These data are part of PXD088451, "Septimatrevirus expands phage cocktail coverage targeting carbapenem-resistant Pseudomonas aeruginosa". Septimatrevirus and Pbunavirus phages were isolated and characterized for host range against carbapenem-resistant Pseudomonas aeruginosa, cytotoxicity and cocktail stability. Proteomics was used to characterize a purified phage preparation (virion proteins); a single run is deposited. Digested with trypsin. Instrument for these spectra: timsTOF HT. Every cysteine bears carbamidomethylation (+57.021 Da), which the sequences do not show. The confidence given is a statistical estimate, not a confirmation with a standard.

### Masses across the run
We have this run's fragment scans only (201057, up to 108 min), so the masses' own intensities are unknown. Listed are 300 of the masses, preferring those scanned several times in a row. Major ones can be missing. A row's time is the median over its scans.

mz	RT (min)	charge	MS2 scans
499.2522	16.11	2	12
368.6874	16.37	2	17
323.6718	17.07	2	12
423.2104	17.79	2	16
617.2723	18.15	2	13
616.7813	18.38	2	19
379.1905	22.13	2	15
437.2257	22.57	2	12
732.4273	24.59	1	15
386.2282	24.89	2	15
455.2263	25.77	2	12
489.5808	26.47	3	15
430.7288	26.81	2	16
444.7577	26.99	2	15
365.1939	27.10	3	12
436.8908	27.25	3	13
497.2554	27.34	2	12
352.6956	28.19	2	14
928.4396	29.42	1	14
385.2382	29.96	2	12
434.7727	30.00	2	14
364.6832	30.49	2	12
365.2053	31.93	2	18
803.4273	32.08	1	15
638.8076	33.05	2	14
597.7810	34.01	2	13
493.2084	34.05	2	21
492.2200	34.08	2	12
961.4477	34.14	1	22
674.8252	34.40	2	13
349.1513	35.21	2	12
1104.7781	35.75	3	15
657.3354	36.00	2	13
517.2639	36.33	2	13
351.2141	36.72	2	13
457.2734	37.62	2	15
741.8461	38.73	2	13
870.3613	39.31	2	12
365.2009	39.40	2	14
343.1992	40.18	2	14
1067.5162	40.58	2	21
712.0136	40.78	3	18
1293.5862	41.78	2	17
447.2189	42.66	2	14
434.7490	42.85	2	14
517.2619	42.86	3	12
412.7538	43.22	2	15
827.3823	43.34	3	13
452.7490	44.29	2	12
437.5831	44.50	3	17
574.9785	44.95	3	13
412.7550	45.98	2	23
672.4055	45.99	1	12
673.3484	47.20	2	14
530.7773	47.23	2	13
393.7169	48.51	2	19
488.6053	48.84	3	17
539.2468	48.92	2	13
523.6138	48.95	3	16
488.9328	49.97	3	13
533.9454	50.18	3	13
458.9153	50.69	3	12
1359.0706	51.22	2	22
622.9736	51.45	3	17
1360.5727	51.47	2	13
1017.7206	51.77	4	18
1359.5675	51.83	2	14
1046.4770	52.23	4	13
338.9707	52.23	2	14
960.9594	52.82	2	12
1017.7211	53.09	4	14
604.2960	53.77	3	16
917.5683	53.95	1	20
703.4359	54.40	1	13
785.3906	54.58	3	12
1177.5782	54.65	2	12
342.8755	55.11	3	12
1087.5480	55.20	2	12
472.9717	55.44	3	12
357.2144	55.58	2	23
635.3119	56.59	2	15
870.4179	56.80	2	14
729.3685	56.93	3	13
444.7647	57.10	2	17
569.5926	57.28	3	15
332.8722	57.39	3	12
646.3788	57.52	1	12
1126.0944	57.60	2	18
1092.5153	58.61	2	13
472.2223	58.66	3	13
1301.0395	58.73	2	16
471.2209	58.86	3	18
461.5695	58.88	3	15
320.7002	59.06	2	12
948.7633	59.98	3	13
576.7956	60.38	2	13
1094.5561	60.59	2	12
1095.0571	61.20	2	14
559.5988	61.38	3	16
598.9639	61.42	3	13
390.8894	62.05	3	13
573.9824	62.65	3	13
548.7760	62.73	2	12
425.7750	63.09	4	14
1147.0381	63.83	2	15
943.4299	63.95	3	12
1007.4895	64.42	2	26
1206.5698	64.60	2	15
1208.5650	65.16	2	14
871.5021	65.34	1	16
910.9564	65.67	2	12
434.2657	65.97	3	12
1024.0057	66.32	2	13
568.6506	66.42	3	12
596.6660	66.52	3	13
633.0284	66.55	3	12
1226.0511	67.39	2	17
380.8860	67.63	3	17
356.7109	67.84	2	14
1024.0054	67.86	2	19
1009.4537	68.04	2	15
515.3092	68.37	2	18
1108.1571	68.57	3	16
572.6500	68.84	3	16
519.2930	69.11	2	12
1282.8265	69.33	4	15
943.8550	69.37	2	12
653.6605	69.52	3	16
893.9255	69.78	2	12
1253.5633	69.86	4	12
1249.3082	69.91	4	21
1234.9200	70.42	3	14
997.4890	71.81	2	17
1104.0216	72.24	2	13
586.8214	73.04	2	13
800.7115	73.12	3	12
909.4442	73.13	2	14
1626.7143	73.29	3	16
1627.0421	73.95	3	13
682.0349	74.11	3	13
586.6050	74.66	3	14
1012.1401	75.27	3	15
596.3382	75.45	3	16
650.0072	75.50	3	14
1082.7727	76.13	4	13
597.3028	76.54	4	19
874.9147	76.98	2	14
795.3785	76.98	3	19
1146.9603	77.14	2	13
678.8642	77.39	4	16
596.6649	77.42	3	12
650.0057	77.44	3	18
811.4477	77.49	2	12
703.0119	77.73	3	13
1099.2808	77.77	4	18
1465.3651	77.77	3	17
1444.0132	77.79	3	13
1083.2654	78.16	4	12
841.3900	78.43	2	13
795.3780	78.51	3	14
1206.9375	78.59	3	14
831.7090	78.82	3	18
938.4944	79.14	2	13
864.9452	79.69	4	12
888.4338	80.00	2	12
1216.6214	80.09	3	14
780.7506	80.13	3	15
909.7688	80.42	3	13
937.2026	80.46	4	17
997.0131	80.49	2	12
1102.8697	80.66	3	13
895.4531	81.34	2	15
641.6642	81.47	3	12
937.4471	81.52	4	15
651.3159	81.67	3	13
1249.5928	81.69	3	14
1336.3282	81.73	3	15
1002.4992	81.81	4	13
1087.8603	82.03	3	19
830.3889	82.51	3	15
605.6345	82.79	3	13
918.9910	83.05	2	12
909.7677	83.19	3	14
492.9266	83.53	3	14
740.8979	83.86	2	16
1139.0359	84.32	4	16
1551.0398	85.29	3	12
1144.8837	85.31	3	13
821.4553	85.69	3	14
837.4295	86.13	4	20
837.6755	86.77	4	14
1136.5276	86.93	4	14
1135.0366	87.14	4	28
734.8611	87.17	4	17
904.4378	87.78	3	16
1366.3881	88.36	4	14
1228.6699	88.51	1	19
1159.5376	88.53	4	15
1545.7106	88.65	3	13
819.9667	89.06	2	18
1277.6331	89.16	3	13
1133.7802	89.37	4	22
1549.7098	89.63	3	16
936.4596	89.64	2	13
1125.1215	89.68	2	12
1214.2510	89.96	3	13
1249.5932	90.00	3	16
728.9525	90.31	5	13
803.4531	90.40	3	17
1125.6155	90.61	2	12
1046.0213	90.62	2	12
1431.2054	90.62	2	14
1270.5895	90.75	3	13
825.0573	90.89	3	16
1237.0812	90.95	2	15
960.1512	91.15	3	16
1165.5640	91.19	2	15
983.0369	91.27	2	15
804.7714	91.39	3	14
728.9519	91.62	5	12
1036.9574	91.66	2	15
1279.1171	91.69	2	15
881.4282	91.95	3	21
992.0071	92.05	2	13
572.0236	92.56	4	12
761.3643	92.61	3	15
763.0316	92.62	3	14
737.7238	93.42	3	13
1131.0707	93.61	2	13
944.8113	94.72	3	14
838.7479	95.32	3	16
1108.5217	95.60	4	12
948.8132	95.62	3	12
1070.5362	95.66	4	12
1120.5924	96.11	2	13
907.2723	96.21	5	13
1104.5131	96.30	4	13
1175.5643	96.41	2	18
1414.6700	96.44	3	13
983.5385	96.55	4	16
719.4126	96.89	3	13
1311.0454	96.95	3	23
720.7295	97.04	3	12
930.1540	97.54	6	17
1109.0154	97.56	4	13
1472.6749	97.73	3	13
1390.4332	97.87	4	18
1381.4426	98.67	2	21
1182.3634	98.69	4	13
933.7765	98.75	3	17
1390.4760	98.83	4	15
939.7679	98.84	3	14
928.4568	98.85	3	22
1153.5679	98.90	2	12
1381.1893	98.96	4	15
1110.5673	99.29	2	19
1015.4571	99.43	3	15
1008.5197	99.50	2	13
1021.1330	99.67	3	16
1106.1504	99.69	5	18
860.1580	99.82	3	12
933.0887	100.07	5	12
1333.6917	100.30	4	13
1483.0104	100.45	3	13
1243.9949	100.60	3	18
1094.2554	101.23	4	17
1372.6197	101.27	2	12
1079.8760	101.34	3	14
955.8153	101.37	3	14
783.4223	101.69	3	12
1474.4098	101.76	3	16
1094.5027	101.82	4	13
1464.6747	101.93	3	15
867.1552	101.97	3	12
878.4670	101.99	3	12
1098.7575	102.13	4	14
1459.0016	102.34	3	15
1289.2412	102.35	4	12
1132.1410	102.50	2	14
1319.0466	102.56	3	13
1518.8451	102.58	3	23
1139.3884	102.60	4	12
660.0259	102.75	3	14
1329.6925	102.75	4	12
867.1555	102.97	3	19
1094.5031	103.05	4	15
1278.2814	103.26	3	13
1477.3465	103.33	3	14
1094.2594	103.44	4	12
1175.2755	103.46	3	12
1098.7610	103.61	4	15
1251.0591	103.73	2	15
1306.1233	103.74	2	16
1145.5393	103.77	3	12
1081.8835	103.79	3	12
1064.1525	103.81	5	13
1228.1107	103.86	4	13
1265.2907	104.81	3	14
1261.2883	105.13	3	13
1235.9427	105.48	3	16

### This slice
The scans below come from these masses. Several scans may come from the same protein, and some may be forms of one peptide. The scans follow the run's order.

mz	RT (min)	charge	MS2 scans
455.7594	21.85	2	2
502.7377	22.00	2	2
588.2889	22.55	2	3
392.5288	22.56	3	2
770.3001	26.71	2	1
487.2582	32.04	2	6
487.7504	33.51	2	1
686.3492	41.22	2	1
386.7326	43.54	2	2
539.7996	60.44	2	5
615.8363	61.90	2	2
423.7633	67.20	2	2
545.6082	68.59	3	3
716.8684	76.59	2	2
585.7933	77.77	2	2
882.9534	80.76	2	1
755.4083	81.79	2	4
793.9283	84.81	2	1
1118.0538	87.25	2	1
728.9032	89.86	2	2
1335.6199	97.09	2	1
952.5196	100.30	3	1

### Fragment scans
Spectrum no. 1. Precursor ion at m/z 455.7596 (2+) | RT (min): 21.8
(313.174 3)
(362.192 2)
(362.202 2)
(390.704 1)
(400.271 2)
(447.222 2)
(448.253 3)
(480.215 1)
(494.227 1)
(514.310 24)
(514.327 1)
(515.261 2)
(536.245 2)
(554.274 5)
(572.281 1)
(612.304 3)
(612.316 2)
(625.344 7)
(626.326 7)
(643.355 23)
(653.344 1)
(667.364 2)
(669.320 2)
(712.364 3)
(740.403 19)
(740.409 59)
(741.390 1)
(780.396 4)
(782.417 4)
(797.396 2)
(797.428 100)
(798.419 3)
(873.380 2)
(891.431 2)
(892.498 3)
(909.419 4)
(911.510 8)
Ion assignments: 400.271 is y3 | 514.310 is y4 | 643.355 is y5 | 740.403 is y6 | 797.428 is y7 | 667.364 is b6 | 625.344 is y5-H2O | 626.326 is y5-NH3 | 313.174 is y5-H2O++ | 362.192 is y6-NH3++ | 780.396 is y7-NH3 | 390.704 is y7-NH3++ | 494.227 is b5-NH3
Best candidate: LGPENRPK - 99%

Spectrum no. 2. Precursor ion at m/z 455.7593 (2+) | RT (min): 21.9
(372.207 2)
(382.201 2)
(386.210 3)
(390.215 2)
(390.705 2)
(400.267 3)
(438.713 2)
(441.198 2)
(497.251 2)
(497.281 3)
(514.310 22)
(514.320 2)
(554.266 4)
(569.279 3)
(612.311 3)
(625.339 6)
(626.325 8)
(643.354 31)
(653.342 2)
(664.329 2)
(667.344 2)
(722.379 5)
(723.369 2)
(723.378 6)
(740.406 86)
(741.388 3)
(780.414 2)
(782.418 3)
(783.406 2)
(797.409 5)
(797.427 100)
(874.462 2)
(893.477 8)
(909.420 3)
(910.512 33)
The same precursor as scan 1 and at about the same time. The peaks in common include scan 1's y3, y4, y5, y6 and y7.
Ion assignments: 400.267 is y3 | 514.310 is y4 | 643.354 is y5 | 740.406 is y6 | 797.427 is y7 | 497.281 is y4-NH3 | 625.339 is y5-H2O | 626.325 is y5-NH3 | 723.378 is y6-NH3 | 390.215 is y7-H2O++ | 390.705 is y7-NH3++ | 910.512 is parent
Best candidate: LGPENRPK - 99%

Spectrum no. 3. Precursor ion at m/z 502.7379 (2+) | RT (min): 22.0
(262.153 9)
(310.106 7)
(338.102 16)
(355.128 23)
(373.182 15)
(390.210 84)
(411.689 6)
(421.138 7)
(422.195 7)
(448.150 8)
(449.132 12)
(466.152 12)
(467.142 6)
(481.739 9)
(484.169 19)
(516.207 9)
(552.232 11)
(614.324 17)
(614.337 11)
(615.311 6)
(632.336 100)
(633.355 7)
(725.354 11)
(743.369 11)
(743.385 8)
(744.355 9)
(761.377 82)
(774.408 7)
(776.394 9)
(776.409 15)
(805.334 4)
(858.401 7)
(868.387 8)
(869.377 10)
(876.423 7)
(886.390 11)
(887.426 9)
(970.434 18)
Ion assignments: 262.153 is y2 | 390.210 is y3 | 632.336 is y5 | 761.377 is y6 | 373.182 is y3-NH3 | 614.324 is y5-H2O | 615.311 is y5-NH3 | 743.369 is y6-H2O | 744.355 is y6-NH3 | 858.401 is y7-NH3 | 355.128 is b3-H2O | 484.169 is b4-H2O
Best candidate: ENEELQSR - 80% / other - 20%

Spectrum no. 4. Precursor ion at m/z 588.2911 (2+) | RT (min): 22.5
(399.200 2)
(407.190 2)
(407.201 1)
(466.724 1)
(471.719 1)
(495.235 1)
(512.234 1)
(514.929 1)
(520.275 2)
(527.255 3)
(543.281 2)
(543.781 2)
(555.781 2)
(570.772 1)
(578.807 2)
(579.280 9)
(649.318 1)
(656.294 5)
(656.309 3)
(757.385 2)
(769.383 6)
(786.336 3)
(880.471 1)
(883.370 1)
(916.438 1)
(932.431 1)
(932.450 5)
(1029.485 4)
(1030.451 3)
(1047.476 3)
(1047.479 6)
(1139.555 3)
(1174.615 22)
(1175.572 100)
Ion assignments: 399.200 is y3 | 527.255 is y4 | 656.294 is y5 | 769.383 is y6 | 932.450 is y7 | 466.724 is y7++ | 1047.476 is y8 | 407.190 is b3 | 520.275 is b4 | 649.318 is b5 | 1030.451 is y8-NH3 | 579.280 is parent-H2O++ | 1175.572 is parent
Best candidate: KDYLEQHDK - 99%

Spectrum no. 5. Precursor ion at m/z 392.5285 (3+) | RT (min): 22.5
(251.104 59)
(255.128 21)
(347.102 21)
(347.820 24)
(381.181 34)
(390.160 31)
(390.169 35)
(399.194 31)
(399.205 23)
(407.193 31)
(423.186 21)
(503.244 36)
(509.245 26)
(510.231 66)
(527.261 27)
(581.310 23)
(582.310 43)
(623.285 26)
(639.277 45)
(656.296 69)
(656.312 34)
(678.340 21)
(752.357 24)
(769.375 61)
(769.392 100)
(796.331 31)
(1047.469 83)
Same neutral mass as scan 4, in a different charge state and at about the same time. Shared peaks include that scan's b3, y3, y4, y5, y6 and y8.
Ion assignments: 399.194 is y3 | 527.261 is y4 | 656.296 is y5 | 769.392 is y6 | 1047.469 is y8 | 407.193 is b3 | 381.181 is y3-H2O | 509.245 is y4-H2O | 510.231 is y4-NH3 | 255.128 is y4-H2O++ | 639.277 is y5-NH3 | 752.357 is y6-NH3 | 390.169 is b3-NH3 | 503.244 is b4-NH3
Best candidate: KDYLEQHDK - 99%

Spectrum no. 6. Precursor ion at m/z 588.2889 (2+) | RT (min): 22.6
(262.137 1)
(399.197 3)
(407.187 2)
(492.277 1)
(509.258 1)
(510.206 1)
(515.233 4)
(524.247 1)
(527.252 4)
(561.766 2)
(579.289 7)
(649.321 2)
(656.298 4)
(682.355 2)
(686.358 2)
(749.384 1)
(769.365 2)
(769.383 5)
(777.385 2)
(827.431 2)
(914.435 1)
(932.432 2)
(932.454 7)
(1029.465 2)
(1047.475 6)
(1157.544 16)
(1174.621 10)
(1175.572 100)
The same neutral mass as scan 5, in a different charge state and at about the same time. Recurring here: scan 5's b3, y3, y4, y5, y6 and y8.
Ion assignments: 262.137 is y2 | 399.197 is y3 | 527.252 is y4 | 656.298 is y5 | 769.383 is y6 | 932.454 is y7 | 1047.475 is y8 | 524.247 is y8++ | 407.187 is b3 | 649.321 is b5 | 777.385 is b6 | 914.435 is b7 | 1029.465 is b8 | 515.233 is b8++ | 749.384 is a6 | 579.289 is parent-H2O++ | 1175.572 is parent
Best candidate: KDYLEQHDK - 99%

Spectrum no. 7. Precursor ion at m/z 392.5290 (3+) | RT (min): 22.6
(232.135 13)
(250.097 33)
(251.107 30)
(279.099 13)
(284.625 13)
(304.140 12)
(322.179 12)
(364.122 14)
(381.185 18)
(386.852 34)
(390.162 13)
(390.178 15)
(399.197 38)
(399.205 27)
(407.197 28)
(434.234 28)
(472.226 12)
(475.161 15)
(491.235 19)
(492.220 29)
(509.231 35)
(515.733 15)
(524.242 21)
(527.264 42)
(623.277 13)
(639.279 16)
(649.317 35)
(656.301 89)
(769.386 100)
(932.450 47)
The same precursor as scan 5 and at about the same time. Recurring here: that scan's b3, y3, y4, y5 and y6.
Ion assignments: 399.197 is y3 | 527.264 is y4 | 656.301 is y5 | 769.386 is y6 | 932.450 is y7 | 524.242 is y8++ | 407.197 is b3 | 649.317 is b5 | 381.185 is y3-H2O | 639.279 is y5-NH3 | 515.733 is y8-NH3++ | 390.162 is b3-NH3 | 386.852 is parent-NH3+++ | 279.099 is DY internal
Best candidate: KDYLEQHDK - 99%

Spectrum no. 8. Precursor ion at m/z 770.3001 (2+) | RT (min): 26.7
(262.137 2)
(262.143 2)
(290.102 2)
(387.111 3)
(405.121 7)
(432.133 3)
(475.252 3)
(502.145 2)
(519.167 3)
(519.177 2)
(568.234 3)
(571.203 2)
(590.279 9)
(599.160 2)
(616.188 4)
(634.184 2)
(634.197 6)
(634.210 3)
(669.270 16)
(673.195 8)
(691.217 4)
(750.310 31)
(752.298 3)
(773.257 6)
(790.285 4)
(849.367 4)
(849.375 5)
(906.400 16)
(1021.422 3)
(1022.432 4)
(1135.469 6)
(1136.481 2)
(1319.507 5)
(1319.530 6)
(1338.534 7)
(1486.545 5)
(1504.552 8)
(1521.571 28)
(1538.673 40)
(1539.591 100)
Ion assignments: 262.137 is y2 | 475.252 is y4 | 590.279 is y5 | 750.310 is y6 | 849.375 is y7 | 906.400 is y8 | 1021.422 is y9 | 1135.469 is y10 | 568.234 is y10++ | 669.270 is y12++ | 290.102 is b3 | 405.121 is b4 | 519.167 is b5 | 634.197 is b6 | 691.217 is b7 | 790.285 is b8 | 1319.507 is y12-H2O | 387.111 is b4-H2O | 502.145 is b5-NH3 | 616.188 is b6-H2O | 673.195 is b7-H2O | 773.257 is b8-NH3 | 1539.591 is parent | 432.133 is DSDN internal | 1022.432 is y9 M+1 | 1136.481 is y10 M+1
Best candidate: SDSDNDGVCDNVDK - 99%

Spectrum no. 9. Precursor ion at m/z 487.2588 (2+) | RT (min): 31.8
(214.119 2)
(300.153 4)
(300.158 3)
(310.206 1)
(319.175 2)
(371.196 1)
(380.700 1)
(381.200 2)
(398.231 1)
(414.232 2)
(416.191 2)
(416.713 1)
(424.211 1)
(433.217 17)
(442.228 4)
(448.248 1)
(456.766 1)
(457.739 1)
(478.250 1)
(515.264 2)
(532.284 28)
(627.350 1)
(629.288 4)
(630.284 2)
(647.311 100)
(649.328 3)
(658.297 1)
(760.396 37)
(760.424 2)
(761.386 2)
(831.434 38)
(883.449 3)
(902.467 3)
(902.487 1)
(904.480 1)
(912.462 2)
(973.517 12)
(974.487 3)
Ion assignments: 319.175 is y3 | 433.217 is y4 | 532.284 is y5 | 647.311 is y6 | 760.396 is y7 | 380.700 is y7++ | 831.434 is y8 | 902.467 is y9 | 214.119 is b3 | 442.228 is b5 | 416.191 is y4-NH3 | 515.264 is y5-NH3 | 630.284 is y6-NH3 | 414.232 is a5 | 478.250 is parent-H2O++ | 300.158 is ALD internal | 371.196 is AALD internal
Best candidate: AAALDVNSGR - 99%

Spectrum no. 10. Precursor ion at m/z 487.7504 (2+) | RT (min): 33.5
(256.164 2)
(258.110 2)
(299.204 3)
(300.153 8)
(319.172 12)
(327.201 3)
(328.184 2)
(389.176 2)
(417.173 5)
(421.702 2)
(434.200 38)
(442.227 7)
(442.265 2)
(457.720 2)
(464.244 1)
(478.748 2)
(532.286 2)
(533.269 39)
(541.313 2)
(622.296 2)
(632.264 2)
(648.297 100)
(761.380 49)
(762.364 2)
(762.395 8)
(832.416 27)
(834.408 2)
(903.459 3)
Relative to scan 9, this peptide measures about 0.98 Da heavier. Recurring here: scan 9's b5 and y3. Moved by the same mass: scan 9's y4 to 434.200, y5 to 533.269, y6 to 648.297, y7 to 761.380, y8 to 832.416.
Ion assignments: 319.172 is y3 | 434.200 is y4 | 533.269 is y5 | 648.297 is y6 | 761.380 is y7 | 832.416 is y8 | 903.459 is y9 | 327.201 is b4 | 442.227 is b5 | 417.173 is y4-NH3 | 478.748 is parent-H2O++ | 256.164 is AAL internal
Best candidate: AAALDVN[+0.9840]SGR - 99%

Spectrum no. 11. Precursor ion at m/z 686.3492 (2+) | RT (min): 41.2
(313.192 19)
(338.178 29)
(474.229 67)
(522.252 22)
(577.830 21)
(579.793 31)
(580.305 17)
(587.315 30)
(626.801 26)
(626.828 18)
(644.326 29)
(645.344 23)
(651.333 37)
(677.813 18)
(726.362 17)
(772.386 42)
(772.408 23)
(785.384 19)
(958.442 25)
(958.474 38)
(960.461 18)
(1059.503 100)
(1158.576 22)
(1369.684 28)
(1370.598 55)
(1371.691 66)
Ion assignments: 474.229 is y4 | 587.315 is y5 | 644.326 is y6 | 772.386 is y7 | 958.474 is y9 | 1059.503 is y10 | 1158.576 is y11 | 579.793 is y11++ | 313.192 is b3 | 785.384 is b8 | 1371.691 is parent
Best candidate: NVVTGEQGLPSDR - 99%

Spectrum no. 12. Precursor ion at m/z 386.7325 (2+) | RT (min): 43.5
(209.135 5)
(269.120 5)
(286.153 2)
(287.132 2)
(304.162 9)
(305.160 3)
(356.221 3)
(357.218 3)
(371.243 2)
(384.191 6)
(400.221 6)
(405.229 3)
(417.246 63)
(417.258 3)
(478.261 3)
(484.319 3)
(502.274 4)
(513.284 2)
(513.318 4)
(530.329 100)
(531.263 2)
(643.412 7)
Ion assignments: 417.246 is y4 | 530.329 is y5 | 643.412 is y6 | 356.221 is b3 | 400.221 is y4-NH3
Best candidate: ELIGNVK - 90%

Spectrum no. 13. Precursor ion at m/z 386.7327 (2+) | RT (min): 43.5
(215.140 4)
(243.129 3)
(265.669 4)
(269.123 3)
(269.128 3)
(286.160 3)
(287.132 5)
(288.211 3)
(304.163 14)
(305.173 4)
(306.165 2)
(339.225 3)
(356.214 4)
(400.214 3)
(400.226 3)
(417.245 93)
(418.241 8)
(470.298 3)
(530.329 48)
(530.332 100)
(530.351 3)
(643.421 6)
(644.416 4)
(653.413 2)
The same precursor as scan 12 and at about the same time. Shared peaks include scan 12's b3, y4, y5 and y6.
Ion assignments: 417.245 is y4 | 530.329 is y5 | 265.669 is y5++ | 643.421 is y6 | 243.129 is b2 | 356.214 is b3 | 400.214 is y4-NH3 | 215.140 is a2
Best candidate: ELIGNVK - 75% / other - 25%

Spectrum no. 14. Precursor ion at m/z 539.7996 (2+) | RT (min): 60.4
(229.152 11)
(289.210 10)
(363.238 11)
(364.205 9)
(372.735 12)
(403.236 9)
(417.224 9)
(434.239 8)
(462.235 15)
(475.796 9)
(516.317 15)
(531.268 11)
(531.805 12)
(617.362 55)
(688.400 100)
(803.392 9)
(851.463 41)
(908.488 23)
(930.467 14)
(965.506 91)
Ion assignments: 516.317 is y4 | 617.362 is y5 | 688.400 is y6 | 851.463 is y7 | 908.488 is y8 | 965.506 is y9 | 462.235 is b5 | 434.239 is a5
Best candidate: LGGYATLDLR - 99%

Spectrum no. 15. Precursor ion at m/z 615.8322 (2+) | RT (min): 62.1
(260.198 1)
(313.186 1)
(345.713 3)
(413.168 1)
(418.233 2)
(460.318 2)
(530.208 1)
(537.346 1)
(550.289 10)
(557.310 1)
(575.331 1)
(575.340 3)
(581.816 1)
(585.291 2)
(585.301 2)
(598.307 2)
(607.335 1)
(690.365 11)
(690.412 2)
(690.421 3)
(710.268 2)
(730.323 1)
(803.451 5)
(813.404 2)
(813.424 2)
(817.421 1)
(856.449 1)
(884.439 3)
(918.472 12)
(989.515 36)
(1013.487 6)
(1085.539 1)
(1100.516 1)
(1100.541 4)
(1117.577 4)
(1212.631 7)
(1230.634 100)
Ion assignments: 260.198 is y2 | 460.318 is y4 | 575.340 is y5 | 690.365 is y6 | 803.451 is y7 | 918.472 is y8 | 989.515 is y9 | 1117.577 is y10 | 313.186 is b3 | 1100.541 is y10-NH3 | 550.289 is y10-H2O++
Best candidate: LQADIDDSLLK - 99%

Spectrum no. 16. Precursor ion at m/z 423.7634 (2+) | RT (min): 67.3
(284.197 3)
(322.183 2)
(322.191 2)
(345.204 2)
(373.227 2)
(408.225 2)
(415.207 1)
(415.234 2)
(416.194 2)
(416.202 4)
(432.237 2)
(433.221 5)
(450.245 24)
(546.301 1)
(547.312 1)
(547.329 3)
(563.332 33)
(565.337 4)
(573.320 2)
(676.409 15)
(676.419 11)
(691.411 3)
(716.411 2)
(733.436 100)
Ion assignments: 322.191 is y2 | 450.245 is y3 | 563.332 is y4 | 676.419 is y5 | 733.436 is y6 | 284.197 is b3 | 432.237 is y3-H2O | 433.221 is y3-NH3 | 546.301 is y4-NH3 | 716.411 is y6-NH3
Best candidate: LGLIQFR - 98%

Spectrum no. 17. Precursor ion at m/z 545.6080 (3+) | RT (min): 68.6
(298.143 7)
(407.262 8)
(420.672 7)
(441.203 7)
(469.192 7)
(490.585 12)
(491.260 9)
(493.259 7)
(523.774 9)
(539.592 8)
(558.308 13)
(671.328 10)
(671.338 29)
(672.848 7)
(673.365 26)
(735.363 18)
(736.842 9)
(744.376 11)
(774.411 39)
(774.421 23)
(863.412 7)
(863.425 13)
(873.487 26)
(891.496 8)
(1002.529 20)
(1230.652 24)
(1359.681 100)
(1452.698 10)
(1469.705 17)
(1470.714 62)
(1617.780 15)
Ion assignments: 407.262 is y3 | 673.365 is y5 | 774.411 is y6 | 873.487 is y7 | 1002.529 is y8 | 558.308 is y9++ | 1230.652 is y10 | 1359.681 is y11 | 744.376 is y12++ | 671.328 is b11++ | 493.259 is y8-NH3++ | 671.338 is y11-H2O++ | 1469.705 is y12-H2O | 735.363 is y12-H2O++ | 1470.714 is b12-H2O
Best candidate: FQEDLEVTHELFK - 99%

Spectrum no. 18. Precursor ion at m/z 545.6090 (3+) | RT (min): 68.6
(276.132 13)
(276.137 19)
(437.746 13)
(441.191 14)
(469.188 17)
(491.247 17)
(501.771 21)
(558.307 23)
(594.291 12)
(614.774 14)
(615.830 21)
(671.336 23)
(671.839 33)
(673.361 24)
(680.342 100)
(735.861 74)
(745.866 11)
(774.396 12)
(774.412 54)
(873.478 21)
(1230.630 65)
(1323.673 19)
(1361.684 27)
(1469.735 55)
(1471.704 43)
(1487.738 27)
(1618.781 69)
Same precursor as scan 17 and at about the same time. The peaks in common include scan 17's y5, y6, y7, y9++ and y10.
Ion assignments: 673.361 is y5 | 774.412 is y6 | 873.478 is y7 | 501.771 is y8++ | 558.307 is y9++ | 1230.630 is y10 | 615.830 is y10++ | 680.342 is y11++ | 1487.738 is y12 | 276.132 is b2 | 614.774 is b10++ | 671.336 is y11-H2O++ | 671.839 is y11-NH3++ | 1469.735 is y12-H2O | 735.861 is b12-H2O++
Best candidate: FQEDLEVTHELFK - 99%

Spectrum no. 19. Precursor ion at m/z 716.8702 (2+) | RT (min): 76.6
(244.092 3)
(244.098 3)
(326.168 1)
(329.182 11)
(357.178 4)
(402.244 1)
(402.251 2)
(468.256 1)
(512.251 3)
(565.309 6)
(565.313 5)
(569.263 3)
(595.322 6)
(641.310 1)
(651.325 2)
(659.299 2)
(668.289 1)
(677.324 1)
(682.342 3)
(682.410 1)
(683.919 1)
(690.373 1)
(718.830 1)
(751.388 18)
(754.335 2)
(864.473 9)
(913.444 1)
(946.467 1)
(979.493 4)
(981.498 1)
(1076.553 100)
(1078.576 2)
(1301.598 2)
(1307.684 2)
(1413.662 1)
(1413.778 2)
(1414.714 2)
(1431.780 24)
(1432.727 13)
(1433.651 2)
Ion assignments: 402.244 is y3 | 565.309 is y4 | 751.388 is y5 | 864.473 is y6 | 979.493 is y7 | 1076.553 is y8 | 595.322 is y9++ | 244.092 is b3 | 357.178 is b4 | 569.263 is b6 | 682.342 is b7 | 329.182 is a4 | 1432.727 is parent | 326.168 is DIP internal | 512.251 is PDIW internal
Best candidate: AGDIPDIWYQVR - 99%

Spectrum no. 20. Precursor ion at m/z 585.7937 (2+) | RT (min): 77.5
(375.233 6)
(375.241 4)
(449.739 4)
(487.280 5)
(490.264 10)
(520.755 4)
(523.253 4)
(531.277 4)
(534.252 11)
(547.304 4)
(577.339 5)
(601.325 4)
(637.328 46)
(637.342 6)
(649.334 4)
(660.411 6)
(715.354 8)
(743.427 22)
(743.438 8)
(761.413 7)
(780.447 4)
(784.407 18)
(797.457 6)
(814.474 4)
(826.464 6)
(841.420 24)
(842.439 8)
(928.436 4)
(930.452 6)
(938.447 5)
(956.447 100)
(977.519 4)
Ion assignments: 375.233 is y3 | 490.264 is y4 | 637.328 is y5 | 784.407 is y6 | 841.420 is y7 | 956.447 is y8 | 534.252 is b5 | 938.447 is y8-H2O | 523.253 is FFDL internal
Best candidate: TLDGFFDLSR - 99%

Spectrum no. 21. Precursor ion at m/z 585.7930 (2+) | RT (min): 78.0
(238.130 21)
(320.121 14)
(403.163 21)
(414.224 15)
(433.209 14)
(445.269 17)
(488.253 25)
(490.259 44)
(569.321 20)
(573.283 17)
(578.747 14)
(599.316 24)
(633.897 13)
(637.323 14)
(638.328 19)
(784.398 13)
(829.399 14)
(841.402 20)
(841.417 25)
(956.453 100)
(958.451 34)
Same precursor as scan 20. Shared peaks include that scan's y4, y5, y6, y7 and y8.
Ion assignments: 490.259 is y4 | 637.323 is y5 | 784.398 is y6 | 841.417 is y7 | 956.453 is y8 | 320.121 is DGF internal | 433.209 is LDGF internal
Best candidate: TLDGFFDLSR - 99%

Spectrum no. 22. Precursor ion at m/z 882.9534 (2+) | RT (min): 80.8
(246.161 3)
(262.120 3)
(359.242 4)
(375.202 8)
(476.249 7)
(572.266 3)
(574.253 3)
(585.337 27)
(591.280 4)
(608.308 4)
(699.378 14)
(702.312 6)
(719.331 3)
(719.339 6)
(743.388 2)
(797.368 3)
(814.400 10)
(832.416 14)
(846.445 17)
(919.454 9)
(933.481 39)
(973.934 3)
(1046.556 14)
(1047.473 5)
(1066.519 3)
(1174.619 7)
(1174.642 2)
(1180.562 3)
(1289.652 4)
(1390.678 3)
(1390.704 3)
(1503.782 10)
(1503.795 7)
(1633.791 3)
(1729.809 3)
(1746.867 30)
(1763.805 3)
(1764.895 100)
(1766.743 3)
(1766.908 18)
Ion assignments: 359.242 is y3 | 585.337 is y5 | 699.378 is y6 | 846.445 is y7 | 933.481 is y8 | 1046.556 is y9 | 1174.619 is y10 | 1289.652 is y11 | 1390.704 is y12 | 1503.782 is y13 | 262.120 is b2 | 375.202 is b3 | 476.249 is b4 | 591.280 is b5 | 719.339 is b6 | 832.416 is b7 | 919.454 is b8 | 1066.519 is b9 | 1180.562 is b10 | 743.388 is y13-H2O++ | 574.253 is b5-NH3 | 702.312 is b6-NH3 | 814.400 is b7-H2O | 1764.895 is parent
Best candidate: FNLTDQLSFNPEIAR - 99%

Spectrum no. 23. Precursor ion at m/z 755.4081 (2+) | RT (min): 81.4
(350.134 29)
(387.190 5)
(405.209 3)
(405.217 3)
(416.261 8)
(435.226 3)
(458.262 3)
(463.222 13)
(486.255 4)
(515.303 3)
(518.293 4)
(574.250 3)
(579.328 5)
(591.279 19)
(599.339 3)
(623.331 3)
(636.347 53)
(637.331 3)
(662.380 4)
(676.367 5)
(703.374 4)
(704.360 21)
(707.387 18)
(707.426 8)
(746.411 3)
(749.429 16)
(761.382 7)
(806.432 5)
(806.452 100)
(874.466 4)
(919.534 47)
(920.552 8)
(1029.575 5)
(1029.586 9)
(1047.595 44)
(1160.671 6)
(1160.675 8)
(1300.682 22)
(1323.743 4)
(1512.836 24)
Ion assignments: 416.261 is y3 | 579.328 is y4 | 636.347 is y5 | 749.429 is y6 | 806.452 is y7 | 919.534 is y8 | 1047.595 is y9 | 1160.675 is y10 | 1323.743 is y11 | 662.380 is y11++ | 350.134 is b3 | 463.222 is b4 | 591.279 is b5 | 704.360 is b6 | 761.382 is b7 | 874.466 is b8 | 574.250 is b5-NH3 | 435.226 is a4 | 676.367 is a6 | 746.411 is parent-H2O++
Best candidate: DAYIQLGLGYLQR - 99%

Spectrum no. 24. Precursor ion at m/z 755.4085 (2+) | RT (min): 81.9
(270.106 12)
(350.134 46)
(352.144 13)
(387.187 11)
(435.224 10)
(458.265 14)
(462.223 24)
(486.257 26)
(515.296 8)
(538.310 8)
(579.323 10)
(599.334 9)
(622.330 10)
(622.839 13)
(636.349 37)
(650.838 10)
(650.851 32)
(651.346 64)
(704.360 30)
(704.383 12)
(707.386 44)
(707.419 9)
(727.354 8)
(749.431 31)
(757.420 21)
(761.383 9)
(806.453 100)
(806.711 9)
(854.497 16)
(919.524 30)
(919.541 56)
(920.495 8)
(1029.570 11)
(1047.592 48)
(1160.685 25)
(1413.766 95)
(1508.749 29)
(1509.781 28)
The same precursor as scan 23 and at about the same time. Recurring here: that scan's b7, y4, y5, y6, y7, y8, y9 and y10.
Ion assignments: 579.323 is y4 | 636.349 is y5 | 749.431 is y6 | 806.453 is y7 | 919.541 is y8 | 1047.592 is y9 | 1160.685 is y10 | 350.134 is b3 | 704.360 is b6 | 761.383 is b7
Best candidate: DAYIQLGLGYLQR - 99%

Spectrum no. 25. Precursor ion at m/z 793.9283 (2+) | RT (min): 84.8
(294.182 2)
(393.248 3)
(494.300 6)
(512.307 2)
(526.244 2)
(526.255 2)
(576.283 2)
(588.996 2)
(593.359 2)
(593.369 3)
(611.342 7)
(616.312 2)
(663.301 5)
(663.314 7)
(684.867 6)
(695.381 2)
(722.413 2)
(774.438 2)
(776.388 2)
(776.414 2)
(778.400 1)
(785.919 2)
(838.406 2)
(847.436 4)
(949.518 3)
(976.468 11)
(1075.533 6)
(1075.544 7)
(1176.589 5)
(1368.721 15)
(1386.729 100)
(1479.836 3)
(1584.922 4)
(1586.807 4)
Ion assignments: 576.283 is y5 | 663.314 is y6 | 776.388 is y7 | 847.436 is y8 | 976.468 is y9 | 1075.544 is y10 | 1176.589 is y11 | 1386.729 is y13 | 512.307 is b5 | 1368.721 is y13-H2O | 684.867 is y13-H2O++ | 393.248 is b4-H2O | 494.300 is b5-H2O | 593.369 is b6-H2O | 722.413 is b7-H2O | 611.342 is PLTVEA internal
Best candidate: SLPLTVEAISAWDGK - 99%

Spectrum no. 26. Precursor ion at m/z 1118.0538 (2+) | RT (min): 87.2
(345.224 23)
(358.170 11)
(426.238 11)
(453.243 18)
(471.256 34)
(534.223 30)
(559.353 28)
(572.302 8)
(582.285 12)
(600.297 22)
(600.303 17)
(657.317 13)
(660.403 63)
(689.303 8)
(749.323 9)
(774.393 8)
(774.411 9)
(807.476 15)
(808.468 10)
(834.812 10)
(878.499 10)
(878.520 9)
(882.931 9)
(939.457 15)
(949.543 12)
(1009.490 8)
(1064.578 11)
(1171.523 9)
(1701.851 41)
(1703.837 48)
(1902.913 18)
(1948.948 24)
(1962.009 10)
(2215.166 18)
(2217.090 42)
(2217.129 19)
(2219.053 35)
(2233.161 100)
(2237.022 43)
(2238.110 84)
Ion assignments: 345.224 is y3 | 559.353 is y5 | 660.403 is y6 | 807.476 is y7 | 878.520 is y8 | 949.543 is y9 | 1064.578 is y10 | 882.931 is y17++ | 939.457 is y18++ | 1948.948 is y19 | 358.170 is b5 | 471.256 is b6 | 600.297 is b7 | 657.317 is b8 | 1171.523 is b13 | 453.243 is b6-H2O | 582.285 is b7-H2O | 572.302 is a7
Best candidate: GSAAALEGGDDNLDAAFTTLGLR - 99%

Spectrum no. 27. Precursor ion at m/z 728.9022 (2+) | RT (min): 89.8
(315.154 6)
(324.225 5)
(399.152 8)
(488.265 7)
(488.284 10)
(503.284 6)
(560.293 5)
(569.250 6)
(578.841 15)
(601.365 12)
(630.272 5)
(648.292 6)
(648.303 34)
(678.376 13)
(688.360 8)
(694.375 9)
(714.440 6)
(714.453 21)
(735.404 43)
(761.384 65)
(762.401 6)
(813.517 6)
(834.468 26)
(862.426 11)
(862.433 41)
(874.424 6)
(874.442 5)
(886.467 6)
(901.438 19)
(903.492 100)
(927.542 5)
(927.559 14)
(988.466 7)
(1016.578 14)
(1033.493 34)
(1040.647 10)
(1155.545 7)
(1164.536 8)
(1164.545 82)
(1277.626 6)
Ion assignments: 488.284 is y4 | 601.365 is y5 | 714.453 is y6 | 813.517 is y7 | 927.559 is y8 | 1040.647 is y9 | 399.152 is b4-H2O
Best candidate: ESAELNVLLAELR - 90%

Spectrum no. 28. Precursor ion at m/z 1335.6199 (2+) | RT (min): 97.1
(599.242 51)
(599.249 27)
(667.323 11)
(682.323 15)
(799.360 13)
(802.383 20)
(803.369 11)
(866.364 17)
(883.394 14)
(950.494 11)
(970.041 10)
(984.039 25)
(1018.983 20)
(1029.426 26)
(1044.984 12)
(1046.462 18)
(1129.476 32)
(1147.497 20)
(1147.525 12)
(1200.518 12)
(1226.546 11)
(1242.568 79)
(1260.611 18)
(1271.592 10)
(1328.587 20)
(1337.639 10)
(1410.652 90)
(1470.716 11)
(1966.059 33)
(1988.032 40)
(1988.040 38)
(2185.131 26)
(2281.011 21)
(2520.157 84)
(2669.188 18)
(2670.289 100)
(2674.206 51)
Ion assignments: 599.249 is y5 | 799.360 is y7 | 1129.476 is y10 | 1200.518 is y11 | 1410.652 is y13 | 682.323 is b5 | 883.394 is b7 | 1046.462 is b8 | 1147.497 is b9 | 1260.611 is b10 | 1470.716 is b12 | 866.364 is b7-NH3 | 1029.426 is b8-NH3 | 1242.568 is b10-H2O | 2520.157 is b22-H2O
Best candidate: QYYLNSNYTIPLASDQSLGFDFN - 90%

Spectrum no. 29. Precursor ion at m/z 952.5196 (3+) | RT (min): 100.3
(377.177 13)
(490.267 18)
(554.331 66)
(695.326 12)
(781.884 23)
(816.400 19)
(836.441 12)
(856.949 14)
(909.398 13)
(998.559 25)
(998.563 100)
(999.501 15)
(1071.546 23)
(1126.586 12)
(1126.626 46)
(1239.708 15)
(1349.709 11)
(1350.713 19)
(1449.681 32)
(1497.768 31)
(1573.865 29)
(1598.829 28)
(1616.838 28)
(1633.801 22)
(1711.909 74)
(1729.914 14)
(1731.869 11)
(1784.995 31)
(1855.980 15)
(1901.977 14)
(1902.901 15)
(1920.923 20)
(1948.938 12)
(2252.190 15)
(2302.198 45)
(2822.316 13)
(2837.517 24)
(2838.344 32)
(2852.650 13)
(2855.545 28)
Ion assignments: 377.177 is y3 | 490.267 is y4 | 998.563 is y9 | 1126.626 is y10 | 1239.708 is y11 | 1784.995 is y16 | 2302.198 is y21 | 554.331 is b5 | 1071.546 is b10 | 1616.838 is b15 | 1729.914 is b16 | 1350.713 is b13-H2O | 1497.768 is b14-H2O | 1598.829 is b15-H2O | 1711.909 is b16-H2O | 2855.545 is parent
Best candidate: LQAQIPDAYAPLSFTIQPGQILLSDR - 90%

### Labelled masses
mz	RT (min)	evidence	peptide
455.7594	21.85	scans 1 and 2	LGPENRPK
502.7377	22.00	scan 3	ENEELQSR (uncertain)
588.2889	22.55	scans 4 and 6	KDYLEQHDK
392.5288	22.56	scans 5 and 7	KDYLEQHDK
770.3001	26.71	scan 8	SDSDNDGVCDNVDK
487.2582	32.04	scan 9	AAALDVNSGR
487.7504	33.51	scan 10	AAALDVN[+0.9840]SGR
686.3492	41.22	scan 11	NVVTGEQGLPSDR
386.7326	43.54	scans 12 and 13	ELIGNVK
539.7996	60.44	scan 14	LGGYATLDLR
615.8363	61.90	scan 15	LQADIDDSLLK
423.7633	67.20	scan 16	LGLIQFR
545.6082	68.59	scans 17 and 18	FQEDLEVTHELFK
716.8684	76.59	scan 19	AGDIPDIWYQVR
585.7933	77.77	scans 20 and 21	TLDGFFDLSR
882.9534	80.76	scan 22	FNLTDQLSFNPEIAR
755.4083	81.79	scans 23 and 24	DAYIQLGLGYLQR
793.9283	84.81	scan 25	SLPLTVEAISAWDGK
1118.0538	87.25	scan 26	GSAAALEGGDDNLDAAFTTLGLR
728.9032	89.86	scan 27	ESAELNVLLAELR
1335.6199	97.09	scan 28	QYYLNSNYTIPLASDQSLGFDFN
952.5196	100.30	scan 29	LQAQIPDAYAPLSFTIQPGQILLSDR